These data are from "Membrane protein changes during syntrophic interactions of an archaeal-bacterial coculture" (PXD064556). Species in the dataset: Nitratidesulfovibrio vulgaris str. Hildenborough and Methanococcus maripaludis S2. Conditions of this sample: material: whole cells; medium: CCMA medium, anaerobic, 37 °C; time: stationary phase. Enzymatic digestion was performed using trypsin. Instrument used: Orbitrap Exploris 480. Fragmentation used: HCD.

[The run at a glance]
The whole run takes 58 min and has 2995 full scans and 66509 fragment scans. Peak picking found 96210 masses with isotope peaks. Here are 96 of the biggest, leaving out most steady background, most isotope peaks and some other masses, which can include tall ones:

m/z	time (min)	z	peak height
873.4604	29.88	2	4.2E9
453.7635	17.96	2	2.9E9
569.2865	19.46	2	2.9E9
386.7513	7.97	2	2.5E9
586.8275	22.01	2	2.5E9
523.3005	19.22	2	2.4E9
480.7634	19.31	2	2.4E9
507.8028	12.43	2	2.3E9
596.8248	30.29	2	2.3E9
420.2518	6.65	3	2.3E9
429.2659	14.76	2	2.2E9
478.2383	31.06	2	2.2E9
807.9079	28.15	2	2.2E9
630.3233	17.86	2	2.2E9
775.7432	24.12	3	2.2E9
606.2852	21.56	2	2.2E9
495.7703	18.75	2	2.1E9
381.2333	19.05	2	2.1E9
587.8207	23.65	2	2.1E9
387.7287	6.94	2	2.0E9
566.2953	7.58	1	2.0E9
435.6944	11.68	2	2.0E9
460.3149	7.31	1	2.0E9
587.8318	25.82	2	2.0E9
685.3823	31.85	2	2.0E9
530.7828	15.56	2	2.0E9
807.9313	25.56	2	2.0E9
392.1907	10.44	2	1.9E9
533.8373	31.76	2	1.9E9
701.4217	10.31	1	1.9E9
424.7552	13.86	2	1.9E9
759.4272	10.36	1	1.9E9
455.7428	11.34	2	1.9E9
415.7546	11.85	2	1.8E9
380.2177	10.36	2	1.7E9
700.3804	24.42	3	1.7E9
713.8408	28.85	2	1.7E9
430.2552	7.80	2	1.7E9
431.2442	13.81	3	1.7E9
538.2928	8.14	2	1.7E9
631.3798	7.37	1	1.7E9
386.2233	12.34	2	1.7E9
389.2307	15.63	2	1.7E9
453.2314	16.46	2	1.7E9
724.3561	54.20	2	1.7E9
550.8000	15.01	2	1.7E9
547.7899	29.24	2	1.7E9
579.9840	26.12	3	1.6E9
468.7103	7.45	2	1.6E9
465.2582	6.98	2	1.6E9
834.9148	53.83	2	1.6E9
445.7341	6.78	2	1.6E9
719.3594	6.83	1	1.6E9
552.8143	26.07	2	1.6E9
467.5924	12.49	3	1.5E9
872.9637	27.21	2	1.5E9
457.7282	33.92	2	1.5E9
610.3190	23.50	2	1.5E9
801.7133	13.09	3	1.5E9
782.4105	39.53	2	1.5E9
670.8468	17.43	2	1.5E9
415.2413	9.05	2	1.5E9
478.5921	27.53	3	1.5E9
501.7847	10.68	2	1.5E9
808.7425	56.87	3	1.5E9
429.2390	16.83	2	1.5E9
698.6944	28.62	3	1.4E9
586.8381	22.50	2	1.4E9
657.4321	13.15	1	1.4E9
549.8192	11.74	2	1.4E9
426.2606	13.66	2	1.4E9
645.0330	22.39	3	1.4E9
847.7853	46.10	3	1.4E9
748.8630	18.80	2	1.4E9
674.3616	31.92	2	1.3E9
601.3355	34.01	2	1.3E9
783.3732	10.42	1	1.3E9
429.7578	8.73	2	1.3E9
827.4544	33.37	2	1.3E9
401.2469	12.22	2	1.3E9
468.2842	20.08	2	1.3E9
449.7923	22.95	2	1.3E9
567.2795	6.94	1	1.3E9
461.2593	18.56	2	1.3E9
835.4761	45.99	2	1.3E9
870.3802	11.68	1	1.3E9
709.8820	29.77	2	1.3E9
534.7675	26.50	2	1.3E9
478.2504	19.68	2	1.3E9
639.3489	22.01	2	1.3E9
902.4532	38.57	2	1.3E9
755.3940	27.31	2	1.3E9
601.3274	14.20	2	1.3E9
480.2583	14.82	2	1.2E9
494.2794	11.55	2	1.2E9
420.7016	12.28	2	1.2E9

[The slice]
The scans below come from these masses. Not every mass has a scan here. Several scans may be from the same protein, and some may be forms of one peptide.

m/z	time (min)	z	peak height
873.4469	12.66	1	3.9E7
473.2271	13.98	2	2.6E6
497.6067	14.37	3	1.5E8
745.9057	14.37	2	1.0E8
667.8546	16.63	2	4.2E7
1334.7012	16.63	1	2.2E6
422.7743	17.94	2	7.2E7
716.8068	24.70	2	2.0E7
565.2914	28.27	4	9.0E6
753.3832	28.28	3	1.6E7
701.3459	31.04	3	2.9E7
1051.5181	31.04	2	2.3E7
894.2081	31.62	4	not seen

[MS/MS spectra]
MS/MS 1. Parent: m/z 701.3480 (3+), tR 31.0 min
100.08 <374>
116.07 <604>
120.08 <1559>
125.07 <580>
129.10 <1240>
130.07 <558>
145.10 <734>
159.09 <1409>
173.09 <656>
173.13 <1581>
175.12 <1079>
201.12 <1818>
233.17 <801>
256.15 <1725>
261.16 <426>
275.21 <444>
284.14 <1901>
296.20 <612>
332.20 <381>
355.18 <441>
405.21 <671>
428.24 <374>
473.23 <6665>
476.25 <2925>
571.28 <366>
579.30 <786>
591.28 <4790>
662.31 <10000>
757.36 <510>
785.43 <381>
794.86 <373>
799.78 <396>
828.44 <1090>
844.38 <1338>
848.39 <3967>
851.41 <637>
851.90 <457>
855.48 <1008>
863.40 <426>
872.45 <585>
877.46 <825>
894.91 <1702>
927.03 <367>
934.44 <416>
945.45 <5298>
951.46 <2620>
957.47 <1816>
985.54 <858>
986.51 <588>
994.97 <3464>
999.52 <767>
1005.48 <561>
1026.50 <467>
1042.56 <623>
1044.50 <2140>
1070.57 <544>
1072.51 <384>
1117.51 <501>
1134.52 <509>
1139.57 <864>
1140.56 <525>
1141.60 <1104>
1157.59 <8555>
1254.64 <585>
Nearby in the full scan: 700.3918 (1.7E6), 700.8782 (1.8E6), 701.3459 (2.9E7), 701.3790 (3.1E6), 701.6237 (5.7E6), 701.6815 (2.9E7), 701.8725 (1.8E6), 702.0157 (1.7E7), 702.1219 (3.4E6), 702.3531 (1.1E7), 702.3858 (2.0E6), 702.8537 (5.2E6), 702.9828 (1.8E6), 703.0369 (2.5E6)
Hits:
1. ISLSLRDAEGDPWADATER (confidence 0.99)
Annotated peaks:
  145.10 int. AT-CO
  159.09 imm W
  173.09 int. AT
  173.13 a2
  175.12 y1
  201.12 b2
  256.15 int. PW-CO
  284.14 int. PW
  296.20 b3-H2O
  355.18 int. PWA
  405.21 y3
  473.23 y8^2
  476.25 y4
  579.30 b11^2
  591.28 y5
  662.31 y6
  794.86 y14^2
  848.39 y7
  851.41 y15^2
  894.91 y16^2
  945.45 y8
  951.46 y17^2
  985.54 b9
  994.97 y18^2
  1042.56 b10
  1139.57 b11-H2O
  1140.56 b11-NH3
  1157.59 b11
  1254.64 b12

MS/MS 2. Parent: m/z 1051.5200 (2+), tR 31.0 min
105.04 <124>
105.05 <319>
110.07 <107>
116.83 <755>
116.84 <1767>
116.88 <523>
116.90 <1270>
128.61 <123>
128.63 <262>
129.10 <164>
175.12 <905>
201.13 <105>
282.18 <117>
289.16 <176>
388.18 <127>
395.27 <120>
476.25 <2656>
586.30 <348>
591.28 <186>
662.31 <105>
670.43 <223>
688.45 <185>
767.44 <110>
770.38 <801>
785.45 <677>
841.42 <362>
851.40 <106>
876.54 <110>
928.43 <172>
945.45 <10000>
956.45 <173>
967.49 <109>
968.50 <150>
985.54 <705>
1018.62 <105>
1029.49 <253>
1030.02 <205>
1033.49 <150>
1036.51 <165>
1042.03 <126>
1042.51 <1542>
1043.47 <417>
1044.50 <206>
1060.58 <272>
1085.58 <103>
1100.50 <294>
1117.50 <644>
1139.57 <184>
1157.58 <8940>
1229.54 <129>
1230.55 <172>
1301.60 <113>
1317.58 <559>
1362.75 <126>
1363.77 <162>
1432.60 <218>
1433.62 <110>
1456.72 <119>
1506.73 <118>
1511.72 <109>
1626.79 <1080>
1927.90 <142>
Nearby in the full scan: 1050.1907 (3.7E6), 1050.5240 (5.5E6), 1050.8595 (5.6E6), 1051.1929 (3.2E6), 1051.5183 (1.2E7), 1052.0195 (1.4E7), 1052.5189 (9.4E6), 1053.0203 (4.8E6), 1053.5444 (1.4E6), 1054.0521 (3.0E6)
The same neutral mass as scan 1, in a different charge state and at about the same time. Recurring here: that scan's b9, b11, y1, y4, y5, y6, y8 and y15^2.
Hits:
1. ISLSLRDAEGDPWADATER (confidence 0.99)
Annotated peaks:
  175.12 y1
  201.13 b2
  388.18 y3-NH3
  476.25 y4
  591.28 y5
  662.31 y6
  670.43 b6
  767.44 b7-H2O
  785.45 b7
  851.40 y15^2
  928.43 y8-NH3
  945.45 y8
  968.50 b9-NH3
  985.54 b9
  1042.51 precursor-H2O^2
  1117.50 y10
  1139.57 b11-H2O
  1157.58 b11
  1317.58 y12
  1432.60 y13
  1626.79 b15
  1927.90 b18
Probable second peptide in the scan: LAPLPVQGVAATGADVASTEAEGSDAPSPAENR, charge 3, m/z 1050.19; its peaks: b3 282.18, y2 289.16, b4 395.27, y5 586.30, y7 770.38, y8 841.42, y9 956.45, y11 1100.50, y12 1229.54

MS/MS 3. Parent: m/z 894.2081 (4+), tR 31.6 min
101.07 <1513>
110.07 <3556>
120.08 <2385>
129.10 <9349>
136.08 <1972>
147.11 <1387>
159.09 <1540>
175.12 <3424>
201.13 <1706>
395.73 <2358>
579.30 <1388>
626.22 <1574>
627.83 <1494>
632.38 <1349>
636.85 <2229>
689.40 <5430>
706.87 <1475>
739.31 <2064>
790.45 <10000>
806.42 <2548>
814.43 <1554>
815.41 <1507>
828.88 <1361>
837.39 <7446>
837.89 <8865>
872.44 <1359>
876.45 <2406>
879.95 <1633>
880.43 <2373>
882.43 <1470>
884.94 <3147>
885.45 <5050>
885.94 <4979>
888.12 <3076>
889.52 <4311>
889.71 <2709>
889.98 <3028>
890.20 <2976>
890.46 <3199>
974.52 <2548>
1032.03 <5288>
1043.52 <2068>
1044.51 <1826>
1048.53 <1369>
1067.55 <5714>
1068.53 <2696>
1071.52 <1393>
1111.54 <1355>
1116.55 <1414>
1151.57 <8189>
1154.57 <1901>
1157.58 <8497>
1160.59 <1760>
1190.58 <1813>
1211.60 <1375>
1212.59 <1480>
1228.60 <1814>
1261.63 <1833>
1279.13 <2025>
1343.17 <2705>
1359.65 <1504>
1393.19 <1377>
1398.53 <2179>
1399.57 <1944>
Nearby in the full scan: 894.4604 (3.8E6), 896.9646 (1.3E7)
Relative to scan 2, this peptide measures about 1471.78 Da heavier. Shared peaks include scan 2's b2, b11 and y1.
Hits:
1. ISLSLRDAEGDPWADATERFAPGTQVTGTVEKR (confidence 0.90)
Annotated peaks:
  101.07 imm Q
  120.08 imm F
  159.09 imm W
  175.12 y1
  201.13 b2
  395.73 y7^2
  579.30 b11^2
  627.83 b12^2
  632.38 y5
  636.85 y12^2
  689.40 y6
  790.45 y7
  806.42 y22^3
  889.52 y8
  889.71 precursor-H2O^4
  974.52 y18^2
  1032.03 y19^2
  1067.55 y20^2
  1151.57 b21^2
  1157.58 b11
  1160.59 y21^2
  1228.60 b23^2
  1279.13 b24^2
  1343.17 b25^2
  1359.65 y25^2

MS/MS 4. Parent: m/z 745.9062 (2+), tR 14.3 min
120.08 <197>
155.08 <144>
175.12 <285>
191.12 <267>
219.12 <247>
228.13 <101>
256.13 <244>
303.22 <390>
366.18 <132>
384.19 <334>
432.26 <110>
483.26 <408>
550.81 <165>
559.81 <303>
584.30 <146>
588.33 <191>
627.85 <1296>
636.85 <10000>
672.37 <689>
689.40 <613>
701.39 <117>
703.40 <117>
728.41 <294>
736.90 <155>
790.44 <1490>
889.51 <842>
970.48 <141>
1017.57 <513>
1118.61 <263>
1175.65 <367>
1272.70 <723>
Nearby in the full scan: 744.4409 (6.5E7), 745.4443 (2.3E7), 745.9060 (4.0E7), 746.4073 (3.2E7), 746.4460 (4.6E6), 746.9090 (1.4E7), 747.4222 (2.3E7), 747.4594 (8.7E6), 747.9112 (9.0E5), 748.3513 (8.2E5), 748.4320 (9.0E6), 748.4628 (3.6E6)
Against scan 3, this peptide measures about 2083.01 Da lighter. The peaks in common include that scan's y1, y6, y7, y8 and y12^2.
Hits:
1. FAPGTQVTGTVEKR (confidence 0.99)
Annotated peaks:
  120.08 imm F
  155.08 int. PG
  175.12 y1
  191.12 a2
  219.12 b2
  228.13 int. QV
  256.13 int. PGT
  303.22 y2
  384.19 int. PGTQ
  432.26 y3
  483.26 int. PGTQV
  550.81 y10-H2O^2
  559.81 y10^2
  584.30 int. PGTQVT
  588.33 y11^2
  627.85 y12-H2O^2
  636.85 y12^2
  672.37 y13^2
  689.40 y6
  736.90 precursor-H2O^2
  790.44 y7
  889.51 y8
  1017.57 y9
  1118.61 y10
  1175.65 y11
  1272.70 y12

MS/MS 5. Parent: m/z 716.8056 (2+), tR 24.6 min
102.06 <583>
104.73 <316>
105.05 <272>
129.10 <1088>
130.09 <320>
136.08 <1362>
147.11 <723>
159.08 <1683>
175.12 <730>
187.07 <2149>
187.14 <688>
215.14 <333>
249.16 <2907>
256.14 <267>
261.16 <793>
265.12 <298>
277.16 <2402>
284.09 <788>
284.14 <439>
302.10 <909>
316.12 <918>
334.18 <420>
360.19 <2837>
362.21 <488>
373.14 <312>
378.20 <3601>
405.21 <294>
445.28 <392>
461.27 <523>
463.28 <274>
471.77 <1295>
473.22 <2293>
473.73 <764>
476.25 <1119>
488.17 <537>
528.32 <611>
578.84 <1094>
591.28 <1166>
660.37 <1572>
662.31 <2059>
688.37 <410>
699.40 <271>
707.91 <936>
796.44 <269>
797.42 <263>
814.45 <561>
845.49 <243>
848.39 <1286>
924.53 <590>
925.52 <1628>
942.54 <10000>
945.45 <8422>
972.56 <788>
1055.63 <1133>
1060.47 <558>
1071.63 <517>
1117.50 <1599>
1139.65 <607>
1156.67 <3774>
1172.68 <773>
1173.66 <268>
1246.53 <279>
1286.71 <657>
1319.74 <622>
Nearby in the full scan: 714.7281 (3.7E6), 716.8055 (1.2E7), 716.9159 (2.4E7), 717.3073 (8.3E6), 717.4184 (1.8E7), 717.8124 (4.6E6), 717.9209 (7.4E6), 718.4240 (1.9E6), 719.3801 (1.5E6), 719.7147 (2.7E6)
Against scan 1, this peptide measures about 669.43 Da lighter. The peaks in common include scan 1's y1, y3, y4, y5, y6, y7 and y8. Moved by the same mass: scan 1's b9 to 316.12 (b3 here), b10 to 373.14 (b4 here), b11 to 488.17 (b5 here).
Hits:
1. DAEGDPWADATER (confidence 0.99)
Annotated peaks:
  102.06 imm E
  159.08 a2
  175.12 y1
  187.07 b2
  284.09 int. EGD-H2O
  302.10 int. EGD
  316.12 b3
  373.14 b4
  405.21 y3
  476.25 y4
  488.17 b5
  591.28 y5
  662.31 y6
  848.39 y7
  945.45 y8
  1060.47 y9
  1117.50 y10
  1246.53 y11
Probable second peptide in the scan: IYTIPLRDVTNK, charge 2, m/z 716.92; its peaks: y1 147.11, y2 261.16, b2 277.16, y3 362.21, b3 378.20, y4 461.27, y7 845.49, y8 942.54, b8 972.56, y9 1055.63, b9 1071.63, y10 1156.67, b10 1172.68, b11 1286.71, y11 1319.74

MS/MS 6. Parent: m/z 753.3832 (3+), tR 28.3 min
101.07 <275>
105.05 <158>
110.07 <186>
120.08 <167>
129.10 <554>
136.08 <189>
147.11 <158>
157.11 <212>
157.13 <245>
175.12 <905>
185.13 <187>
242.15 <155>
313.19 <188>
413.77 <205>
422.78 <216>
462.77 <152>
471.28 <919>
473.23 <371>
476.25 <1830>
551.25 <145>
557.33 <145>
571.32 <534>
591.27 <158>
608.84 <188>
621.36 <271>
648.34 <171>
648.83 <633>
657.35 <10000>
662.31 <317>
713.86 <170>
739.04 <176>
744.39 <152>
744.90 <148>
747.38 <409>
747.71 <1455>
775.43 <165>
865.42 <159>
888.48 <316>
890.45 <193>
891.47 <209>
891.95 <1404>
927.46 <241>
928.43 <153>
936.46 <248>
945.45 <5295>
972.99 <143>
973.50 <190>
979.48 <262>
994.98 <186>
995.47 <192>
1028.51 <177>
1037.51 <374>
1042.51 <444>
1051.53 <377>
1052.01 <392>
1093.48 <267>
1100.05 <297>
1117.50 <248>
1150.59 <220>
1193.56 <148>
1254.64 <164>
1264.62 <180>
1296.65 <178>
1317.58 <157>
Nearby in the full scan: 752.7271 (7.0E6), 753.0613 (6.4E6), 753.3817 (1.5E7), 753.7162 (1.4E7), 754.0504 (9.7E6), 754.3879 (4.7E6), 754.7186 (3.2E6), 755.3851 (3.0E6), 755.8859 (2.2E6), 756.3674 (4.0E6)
Compared with scan 2, this peptide measures about 156.10 Da heavier. Recurring here: that scan's y1, y4, y5, y6, y8, y10 and y12.
Hits:
1. RISLSLRDAEGDPWADATER (confidence 0.99)
Annotated peaks:
  157.11 y1-H2O
  175.12 y1
  413.77 b7^2
  462.77 b8-NH3^2
  471.28 b8^2
  473.23 y8^2
  476.25 y4
  571.32 b10^2
  591.27 y5
  648.34 b12-H2O^2
  648.83 b12-NH3^2
  657.35 b12^2
  662.31 y6
  747.38 precursor-H2O^3
  747.71 precursor-NH3^3
  891.95 b16^2
  927.46 b17^2
  945.45 y8
  994.98 y18^2
  1042.51 b19^2
  1051.53 y19^2
  1117.50 y10
  1296.65 b12-NH3
  1317.58 y12

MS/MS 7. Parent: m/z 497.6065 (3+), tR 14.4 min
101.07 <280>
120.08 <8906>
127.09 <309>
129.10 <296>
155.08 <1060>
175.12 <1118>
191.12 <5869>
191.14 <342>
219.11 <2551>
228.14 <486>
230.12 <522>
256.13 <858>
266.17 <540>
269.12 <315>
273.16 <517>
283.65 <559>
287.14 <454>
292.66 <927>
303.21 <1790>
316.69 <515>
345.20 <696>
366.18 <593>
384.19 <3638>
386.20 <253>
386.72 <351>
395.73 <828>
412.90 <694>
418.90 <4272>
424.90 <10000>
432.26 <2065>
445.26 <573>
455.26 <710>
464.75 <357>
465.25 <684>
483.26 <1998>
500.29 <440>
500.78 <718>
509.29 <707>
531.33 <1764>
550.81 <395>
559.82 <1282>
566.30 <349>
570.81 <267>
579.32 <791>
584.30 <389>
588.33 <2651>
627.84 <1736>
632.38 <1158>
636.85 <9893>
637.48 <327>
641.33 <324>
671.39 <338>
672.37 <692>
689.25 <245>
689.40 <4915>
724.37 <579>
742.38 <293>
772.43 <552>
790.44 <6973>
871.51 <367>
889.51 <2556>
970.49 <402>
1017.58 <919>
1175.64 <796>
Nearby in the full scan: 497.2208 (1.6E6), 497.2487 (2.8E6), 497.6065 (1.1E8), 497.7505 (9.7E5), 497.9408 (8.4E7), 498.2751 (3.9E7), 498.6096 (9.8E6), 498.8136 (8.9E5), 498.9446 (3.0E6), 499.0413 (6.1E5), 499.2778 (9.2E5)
The same neutral mass as scan 4, in a different charge state and at about the same time. Recurring here: scan 4's y7, y8, y9, y10^2, y11, y11^2, y12^2 and y13^2.
Hits:
1. FAPGTQVTGTVEKR (confidence 0.99)
Annotated peaks:
  101.07 imm Q
  120.08 imm F
  127.09 int. PG-CO
  155.08 int. PG
  175.12 y1
  191.12 a2
  219.11 b2
  228.14 int. QV
  230.12 int. TQ
  256.13 int. PGT
  266.17 y4^2
  269.12 int. GTQ-H2O
  287.14 int. GTQ
  303.21 y2
  316.69 y5^2
  345.20 y6^2
  384.19 int. PGTQ
  386.20 int. GTQV
  386.72 y7-H2O^2
  395.73 y7^2
  424.90 y12^3
  432.26 y3
  445.26 y8^2
  483.26 int. PGTQV
  500.29 y9-H2O^2
  500.78 y9-NH3^2
  509.29 y9^2
  531.33 y4
  550.81 y10-H2O^2
  559.82 y10^2
  579.32 y11-H2O^2
  588.33 y11^2
  627.84 y12-H2O^2
  632.38 y5
  636.85 y12^2
  671.39 y6-H2O
  672.37 y13^2
  689.40 y6
  772.43 y7-H2O
  790.44 y7
  871.51 y8-H2O
  889.51 y8
  1017.58 y9
  1175.64 y11

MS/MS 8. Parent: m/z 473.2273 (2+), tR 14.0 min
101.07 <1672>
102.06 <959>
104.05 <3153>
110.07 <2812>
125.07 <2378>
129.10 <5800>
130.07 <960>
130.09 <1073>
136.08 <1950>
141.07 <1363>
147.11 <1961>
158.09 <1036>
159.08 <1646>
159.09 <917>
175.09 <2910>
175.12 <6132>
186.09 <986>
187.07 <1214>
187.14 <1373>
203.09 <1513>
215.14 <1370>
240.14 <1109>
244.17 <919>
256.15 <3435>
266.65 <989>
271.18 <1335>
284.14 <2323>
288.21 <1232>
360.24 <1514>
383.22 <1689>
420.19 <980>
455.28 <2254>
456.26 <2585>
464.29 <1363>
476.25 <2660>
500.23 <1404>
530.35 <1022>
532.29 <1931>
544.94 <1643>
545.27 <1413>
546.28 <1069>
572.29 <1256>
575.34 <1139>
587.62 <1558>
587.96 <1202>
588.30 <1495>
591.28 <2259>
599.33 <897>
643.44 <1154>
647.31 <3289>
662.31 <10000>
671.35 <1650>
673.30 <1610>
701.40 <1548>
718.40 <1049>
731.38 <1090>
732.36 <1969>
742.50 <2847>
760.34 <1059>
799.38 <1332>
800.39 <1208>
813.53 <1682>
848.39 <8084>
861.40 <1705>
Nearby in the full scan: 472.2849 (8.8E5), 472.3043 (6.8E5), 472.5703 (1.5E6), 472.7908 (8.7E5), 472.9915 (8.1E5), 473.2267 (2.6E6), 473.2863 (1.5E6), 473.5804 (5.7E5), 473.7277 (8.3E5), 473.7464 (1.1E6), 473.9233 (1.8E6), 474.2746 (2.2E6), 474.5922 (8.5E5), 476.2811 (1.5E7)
Compared with scan 5, the neutral mass is about 487.16 Da lighter. Recurring here: that scan's y1, y4, y5, y6 and y7.
Hits:
1. PWADATER (confidence 0.99)
Annotated peaks:
  102.06 imm E
  158.09 y1-NH3
  159.09 imm W
  175.12 y1
  256.15 a2
  284.14 b2
  476.25 y4
  591.28 y5
  662.31 y6
  848.39 y7

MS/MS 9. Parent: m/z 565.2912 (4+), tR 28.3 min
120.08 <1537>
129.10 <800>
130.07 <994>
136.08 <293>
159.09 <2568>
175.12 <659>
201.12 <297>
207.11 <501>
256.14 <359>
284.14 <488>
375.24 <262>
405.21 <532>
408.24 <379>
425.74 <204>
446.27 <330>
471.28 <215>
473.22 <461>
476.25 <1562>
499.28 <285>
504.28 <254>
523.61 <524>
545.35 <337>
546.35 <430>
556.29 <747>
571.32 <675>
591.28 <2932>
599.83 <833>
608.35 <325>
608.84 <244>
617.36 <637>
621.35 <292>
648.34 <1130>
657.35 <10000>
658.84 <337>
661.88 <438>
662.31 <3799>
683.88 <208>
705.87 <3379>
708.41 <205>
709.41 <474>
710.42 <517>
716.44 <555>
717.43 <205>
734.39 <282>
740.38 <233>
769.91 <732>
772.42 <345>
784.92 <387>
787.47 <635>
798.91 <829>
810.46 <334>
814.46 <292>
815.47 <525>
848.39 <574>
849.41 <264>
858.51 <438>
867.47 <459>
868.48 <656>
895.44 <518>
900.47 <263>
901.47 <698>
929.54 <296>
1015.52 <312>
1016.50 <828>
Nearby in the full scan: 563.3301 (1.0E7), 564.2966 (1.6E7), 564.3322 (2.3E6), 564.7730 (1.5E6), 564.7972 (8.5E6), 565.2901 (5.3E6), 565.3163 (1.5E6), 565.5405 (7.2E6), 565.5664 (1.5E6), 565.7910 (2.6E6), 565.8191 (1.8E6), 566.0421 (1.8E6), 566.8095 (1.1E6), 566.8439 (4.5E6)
The same neutral mass as scan 6, at another charge and at about the same time. Recurring here: scan 6's b8^2, b10^2, b12^2, y1, y4, y5, y6 and y8^2.
Hits:
1. RISLSLRDAEGDPWADATER (confidence 0.99)
Annotated peaks:
  159.09 imm W
  175.12 y1
  201.12 int. IS
  256.14 int. PW-CO
  284.14 int. PW
  405.21 y3
  471.28 b8^2
  473.22 y8^2
  476.25 y4
  571.32 b10^2
  591.28 y5
  599.83 b11^2
  648.34 b12-H2O^2
  657.35 b12^2
  662.31 y6
  705.87 b13^2
  798.91 b14^2
  848.39 y7
Probable second peptide in the scan: GGFGTYVASIR, charge 2, m/z 564.30; its peaks: y3 375.24, y4 446.27, y5 545.35, y6 708.41

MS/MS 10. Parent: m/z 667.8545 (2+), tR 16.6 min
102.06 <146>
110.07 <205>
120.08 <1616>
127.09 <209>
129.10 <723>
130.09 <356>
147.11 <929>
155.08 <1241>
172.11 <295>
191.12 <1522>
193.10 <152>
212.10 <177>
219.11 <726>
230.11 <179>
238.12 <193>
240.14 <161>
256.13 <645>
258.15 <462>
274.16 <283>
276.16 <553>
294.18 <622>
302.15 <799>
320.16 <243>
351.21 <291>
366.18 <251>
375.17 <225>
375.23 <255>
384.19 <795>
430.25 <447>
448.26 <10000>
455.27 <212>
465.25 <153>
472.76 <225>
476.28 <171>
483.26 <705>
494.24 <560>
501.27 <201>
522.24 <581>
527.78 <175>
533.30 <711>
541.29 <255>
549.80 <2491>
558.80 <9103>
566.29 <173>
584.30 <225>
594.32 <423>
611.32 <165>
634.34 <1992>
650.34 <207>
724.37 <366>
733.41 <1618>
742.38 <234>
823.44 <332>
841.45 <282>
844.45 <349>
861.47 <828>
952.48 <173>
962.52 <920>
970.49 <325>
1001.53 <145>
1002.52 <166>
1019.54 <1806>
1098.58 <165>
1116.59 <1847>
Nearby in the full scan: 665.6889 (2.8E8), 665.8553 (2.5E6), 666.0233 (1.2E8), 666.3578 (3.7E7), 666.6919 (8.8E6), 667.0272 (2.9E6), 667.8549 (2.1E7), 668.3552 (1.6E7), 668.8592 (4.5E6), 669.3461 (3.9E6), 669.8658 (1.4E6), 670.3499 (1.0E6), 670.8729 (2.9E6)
Against scan 7, the neutral mass is about 156.10 Da lighter. Shared peaks include that scan's b2. Shifted by that mass: scan 7's y2 to 147.11 (y1 here), y3 to 276.16 (y2 here), y4 to 375.23 (y3 here), y5 to 476.28 (y4 here), y6 to 533.30 (y5 here).
Hits:
1. FAPGTQVTGTVEK (confidence 0.99)
Annotated peaks:
  102.06 imm E
  120.08 imm F
  127.09 int. PG-CO
  129.10 y1-H2O
  130.09 y1-NH3
  147.11 y1
  155.08 int. PG
  191.12 a2
  212.10 int. TQ-H2O
  219.11 b2
  230.11 int. TQ
  238.12 int. PGT-H2O
  256.13 int. PGT
  258.15 y2-H2O
  276.16 y2
  375.23 y3
  384.19 int. PGTQ
  472.76 y9-H2O^2
  476.28 y4
  483.26 int. PGTQV
  501.27 y10-H2O^2
  533.30 y5
  549.80 y11-H2O^2
  558.80 y11^2
  584.30 int. PGTQVT
  594.32 y12^2
  634.34 y6
  733.41 y7
  844.45 y8-NH3
  861.47 y8
  962.52 y9
  1001.53 y10-H2O
  1002.52 y10-NH3
  1019.54 y10
  1098.58 y11-H2O
  1116.59 y11

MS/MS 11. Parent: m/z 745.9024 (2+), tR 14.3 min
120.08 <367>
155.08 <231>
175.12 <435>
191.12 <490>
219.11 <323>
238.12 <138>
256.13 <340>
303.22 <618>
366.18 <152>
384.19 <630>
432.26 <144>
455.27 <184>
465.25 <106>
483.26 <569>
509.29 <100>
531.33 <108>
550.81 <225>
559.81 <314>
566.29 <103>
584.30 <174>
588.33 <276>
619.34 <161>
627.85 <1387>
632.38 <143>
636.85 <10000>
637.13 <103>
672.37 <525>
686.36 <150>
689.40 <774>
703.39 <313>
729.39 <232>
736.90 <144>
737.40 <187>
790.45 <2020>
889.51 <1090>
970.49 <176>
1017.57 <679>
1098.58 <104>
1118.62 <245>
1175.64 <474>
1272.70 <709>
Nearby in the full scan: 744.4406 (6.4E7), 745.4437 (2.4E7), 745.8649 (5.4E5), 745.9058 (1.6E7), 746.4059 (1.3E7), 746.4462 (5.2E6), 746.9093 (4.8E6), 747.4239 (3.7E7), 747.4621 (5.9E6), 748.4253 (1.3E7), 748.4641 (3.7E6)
The same neutral mass as scan 7, at another charge and at about the same time. Recurring here: scan 7's y8, y9, y9^2, y10^2, y11, y11^2, y12^2 and y13^2.
Hits:
1. FAPGTQVTGTVEKR (confidence 0.99)
Annotated peaks:
  120.08 imm F
  155.08 int. PG
  175.12 y1
  191.12 a2
  219.11 b2
  238.12 int. PGT-H2O
  256.13 int. PGT
  303.22 y2
  384.19 int. PGTQ
  432.26 y3
  483.26 int. PGTQV
  509.29 y9^2
  531.33 y4
  550.81 y10-H2O^2
  559.81 y10^2
  584.30 int. PGTQVT
  588.33 y11^2
  627.85 y12-H2O^2
  632.38 y5
  636.85 y12^2
  672.37 y13^2
  689.40 y6
  736.90 precursor-H2O^2
  737.40 precursor-H2O^2+i
  790.45 y7
  889.51 y8
  1017.57 y9
  1118.62 y10
  1175.64 y11
  1272.70 y12

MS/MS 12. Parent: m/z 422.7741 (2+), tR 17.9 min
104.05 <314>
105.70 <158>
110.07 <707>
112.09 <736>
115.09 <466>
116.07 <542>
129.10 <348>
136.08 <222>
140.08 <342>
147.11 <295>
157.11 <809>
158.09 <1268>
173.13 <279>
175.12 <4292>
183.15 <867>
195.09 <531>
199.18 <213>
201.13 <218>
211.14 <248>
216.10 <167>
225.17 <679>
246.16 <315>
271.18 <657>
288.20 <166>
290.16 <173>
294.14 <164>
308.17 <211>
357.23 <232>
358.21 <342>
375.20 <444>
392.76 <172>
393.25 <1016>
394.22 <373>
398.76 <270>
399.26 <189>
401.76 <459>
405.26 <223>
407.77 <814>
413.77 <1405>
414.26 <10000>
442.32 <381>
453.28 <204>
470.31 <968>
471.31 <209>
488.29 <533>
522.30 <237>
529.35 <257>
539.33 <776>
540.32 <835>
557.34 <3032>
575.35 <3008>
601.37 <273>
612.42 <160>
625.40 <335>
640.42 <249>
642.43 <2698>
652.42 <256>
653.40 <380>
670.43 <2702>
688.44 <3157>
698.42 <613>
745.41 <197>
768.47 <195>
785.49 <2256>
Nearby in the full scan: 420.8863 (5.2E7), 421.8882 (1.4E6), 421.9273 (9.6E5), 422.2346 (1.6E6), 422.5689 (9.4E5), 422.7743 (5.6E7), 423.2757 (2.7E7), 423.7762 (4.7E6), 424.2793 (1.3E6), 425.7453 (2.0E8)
Hits:
1. RISLSLR (confidence 0.99)
Annotated peaks:
  112.09 imm R-NH3
  157.11 y1-H2O
  158.09 y1-NH3
  173.13 int. IS-CO
  175.12 y1
  201.13 int. IS
  271.18 y2-NH3
  288.20 y2
  357.23 b3
  358.21 y3-NH3
  413.77 precursor-H2O^2
  414.26 precursor-NH3^2
  442.32 a4
  453.28 b4-NH3
  470.31 b4
  539.33 b5-H2O
  540.32 b5-NH3
  557.34 b5
  575.35 y5
  642.43 a6
  652.42 b6-H2O
  653.40 b6-NH3
  670.43 b6
  688.44 y6

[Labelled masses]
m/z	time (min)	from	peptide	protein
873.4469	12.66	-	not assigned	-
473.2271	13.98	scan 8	PWADATER	Ribosomal protein S1, putative (Q72C15)
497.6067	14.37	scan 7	FAPGTQVTGTVEKR	Ribosomal protein S1, putative (Q72C15)
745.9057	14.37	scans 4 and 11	FAPGTQVTGTVEKR	Ribosomal protein S1, putative (Q72C15)
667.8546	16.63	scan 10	FAPGTQVTGTVEK	Ribosomal protein S1, putative (Q72C15)
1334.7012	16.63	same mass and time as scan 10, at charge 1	FAPGTQVTGTVEK	Ribosomal protein S1, putative (Q72C15)
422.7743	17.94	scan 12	RISLSLR	Ribosomal protein S1, putative (Q72C15)
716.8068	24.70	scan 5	DAEGDPWADATER	Ribosomal protein S1, putative (Q72C15)
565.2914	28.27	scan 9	RISLSLRDAEGDPWADATER	Ribosomal protein S1, putative (Q72C15)
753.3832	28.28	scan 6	RISLSLRDAEGDPWADATER	Ribosomal protein S1, putative (Q72C15)
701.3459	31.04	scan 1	ISLSLRDAEGDPWADATER	Ribosomal protein S1, putative (Q72C15)
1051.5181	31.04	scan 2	ISLSLRDAEGDPWADATER	Ribosomal protein S1, putative (Q72C15)
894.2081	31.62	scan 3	ISLSLRDAEGDPWADATERFAPGTQVTGTVEKR	Ribosomal protein S1, putative (Q72C15)

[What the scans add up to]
- Scans 1, 2, 3, 4, 5, 6, 7, 8, 9, 10, 11 and 12: 8 peptides of Ribosomal protein S1, putative (DVU_1469, Q72C15, Nitratidesulfovibrio vulgaris). These scans cover residues 356-389 of its 487 residues.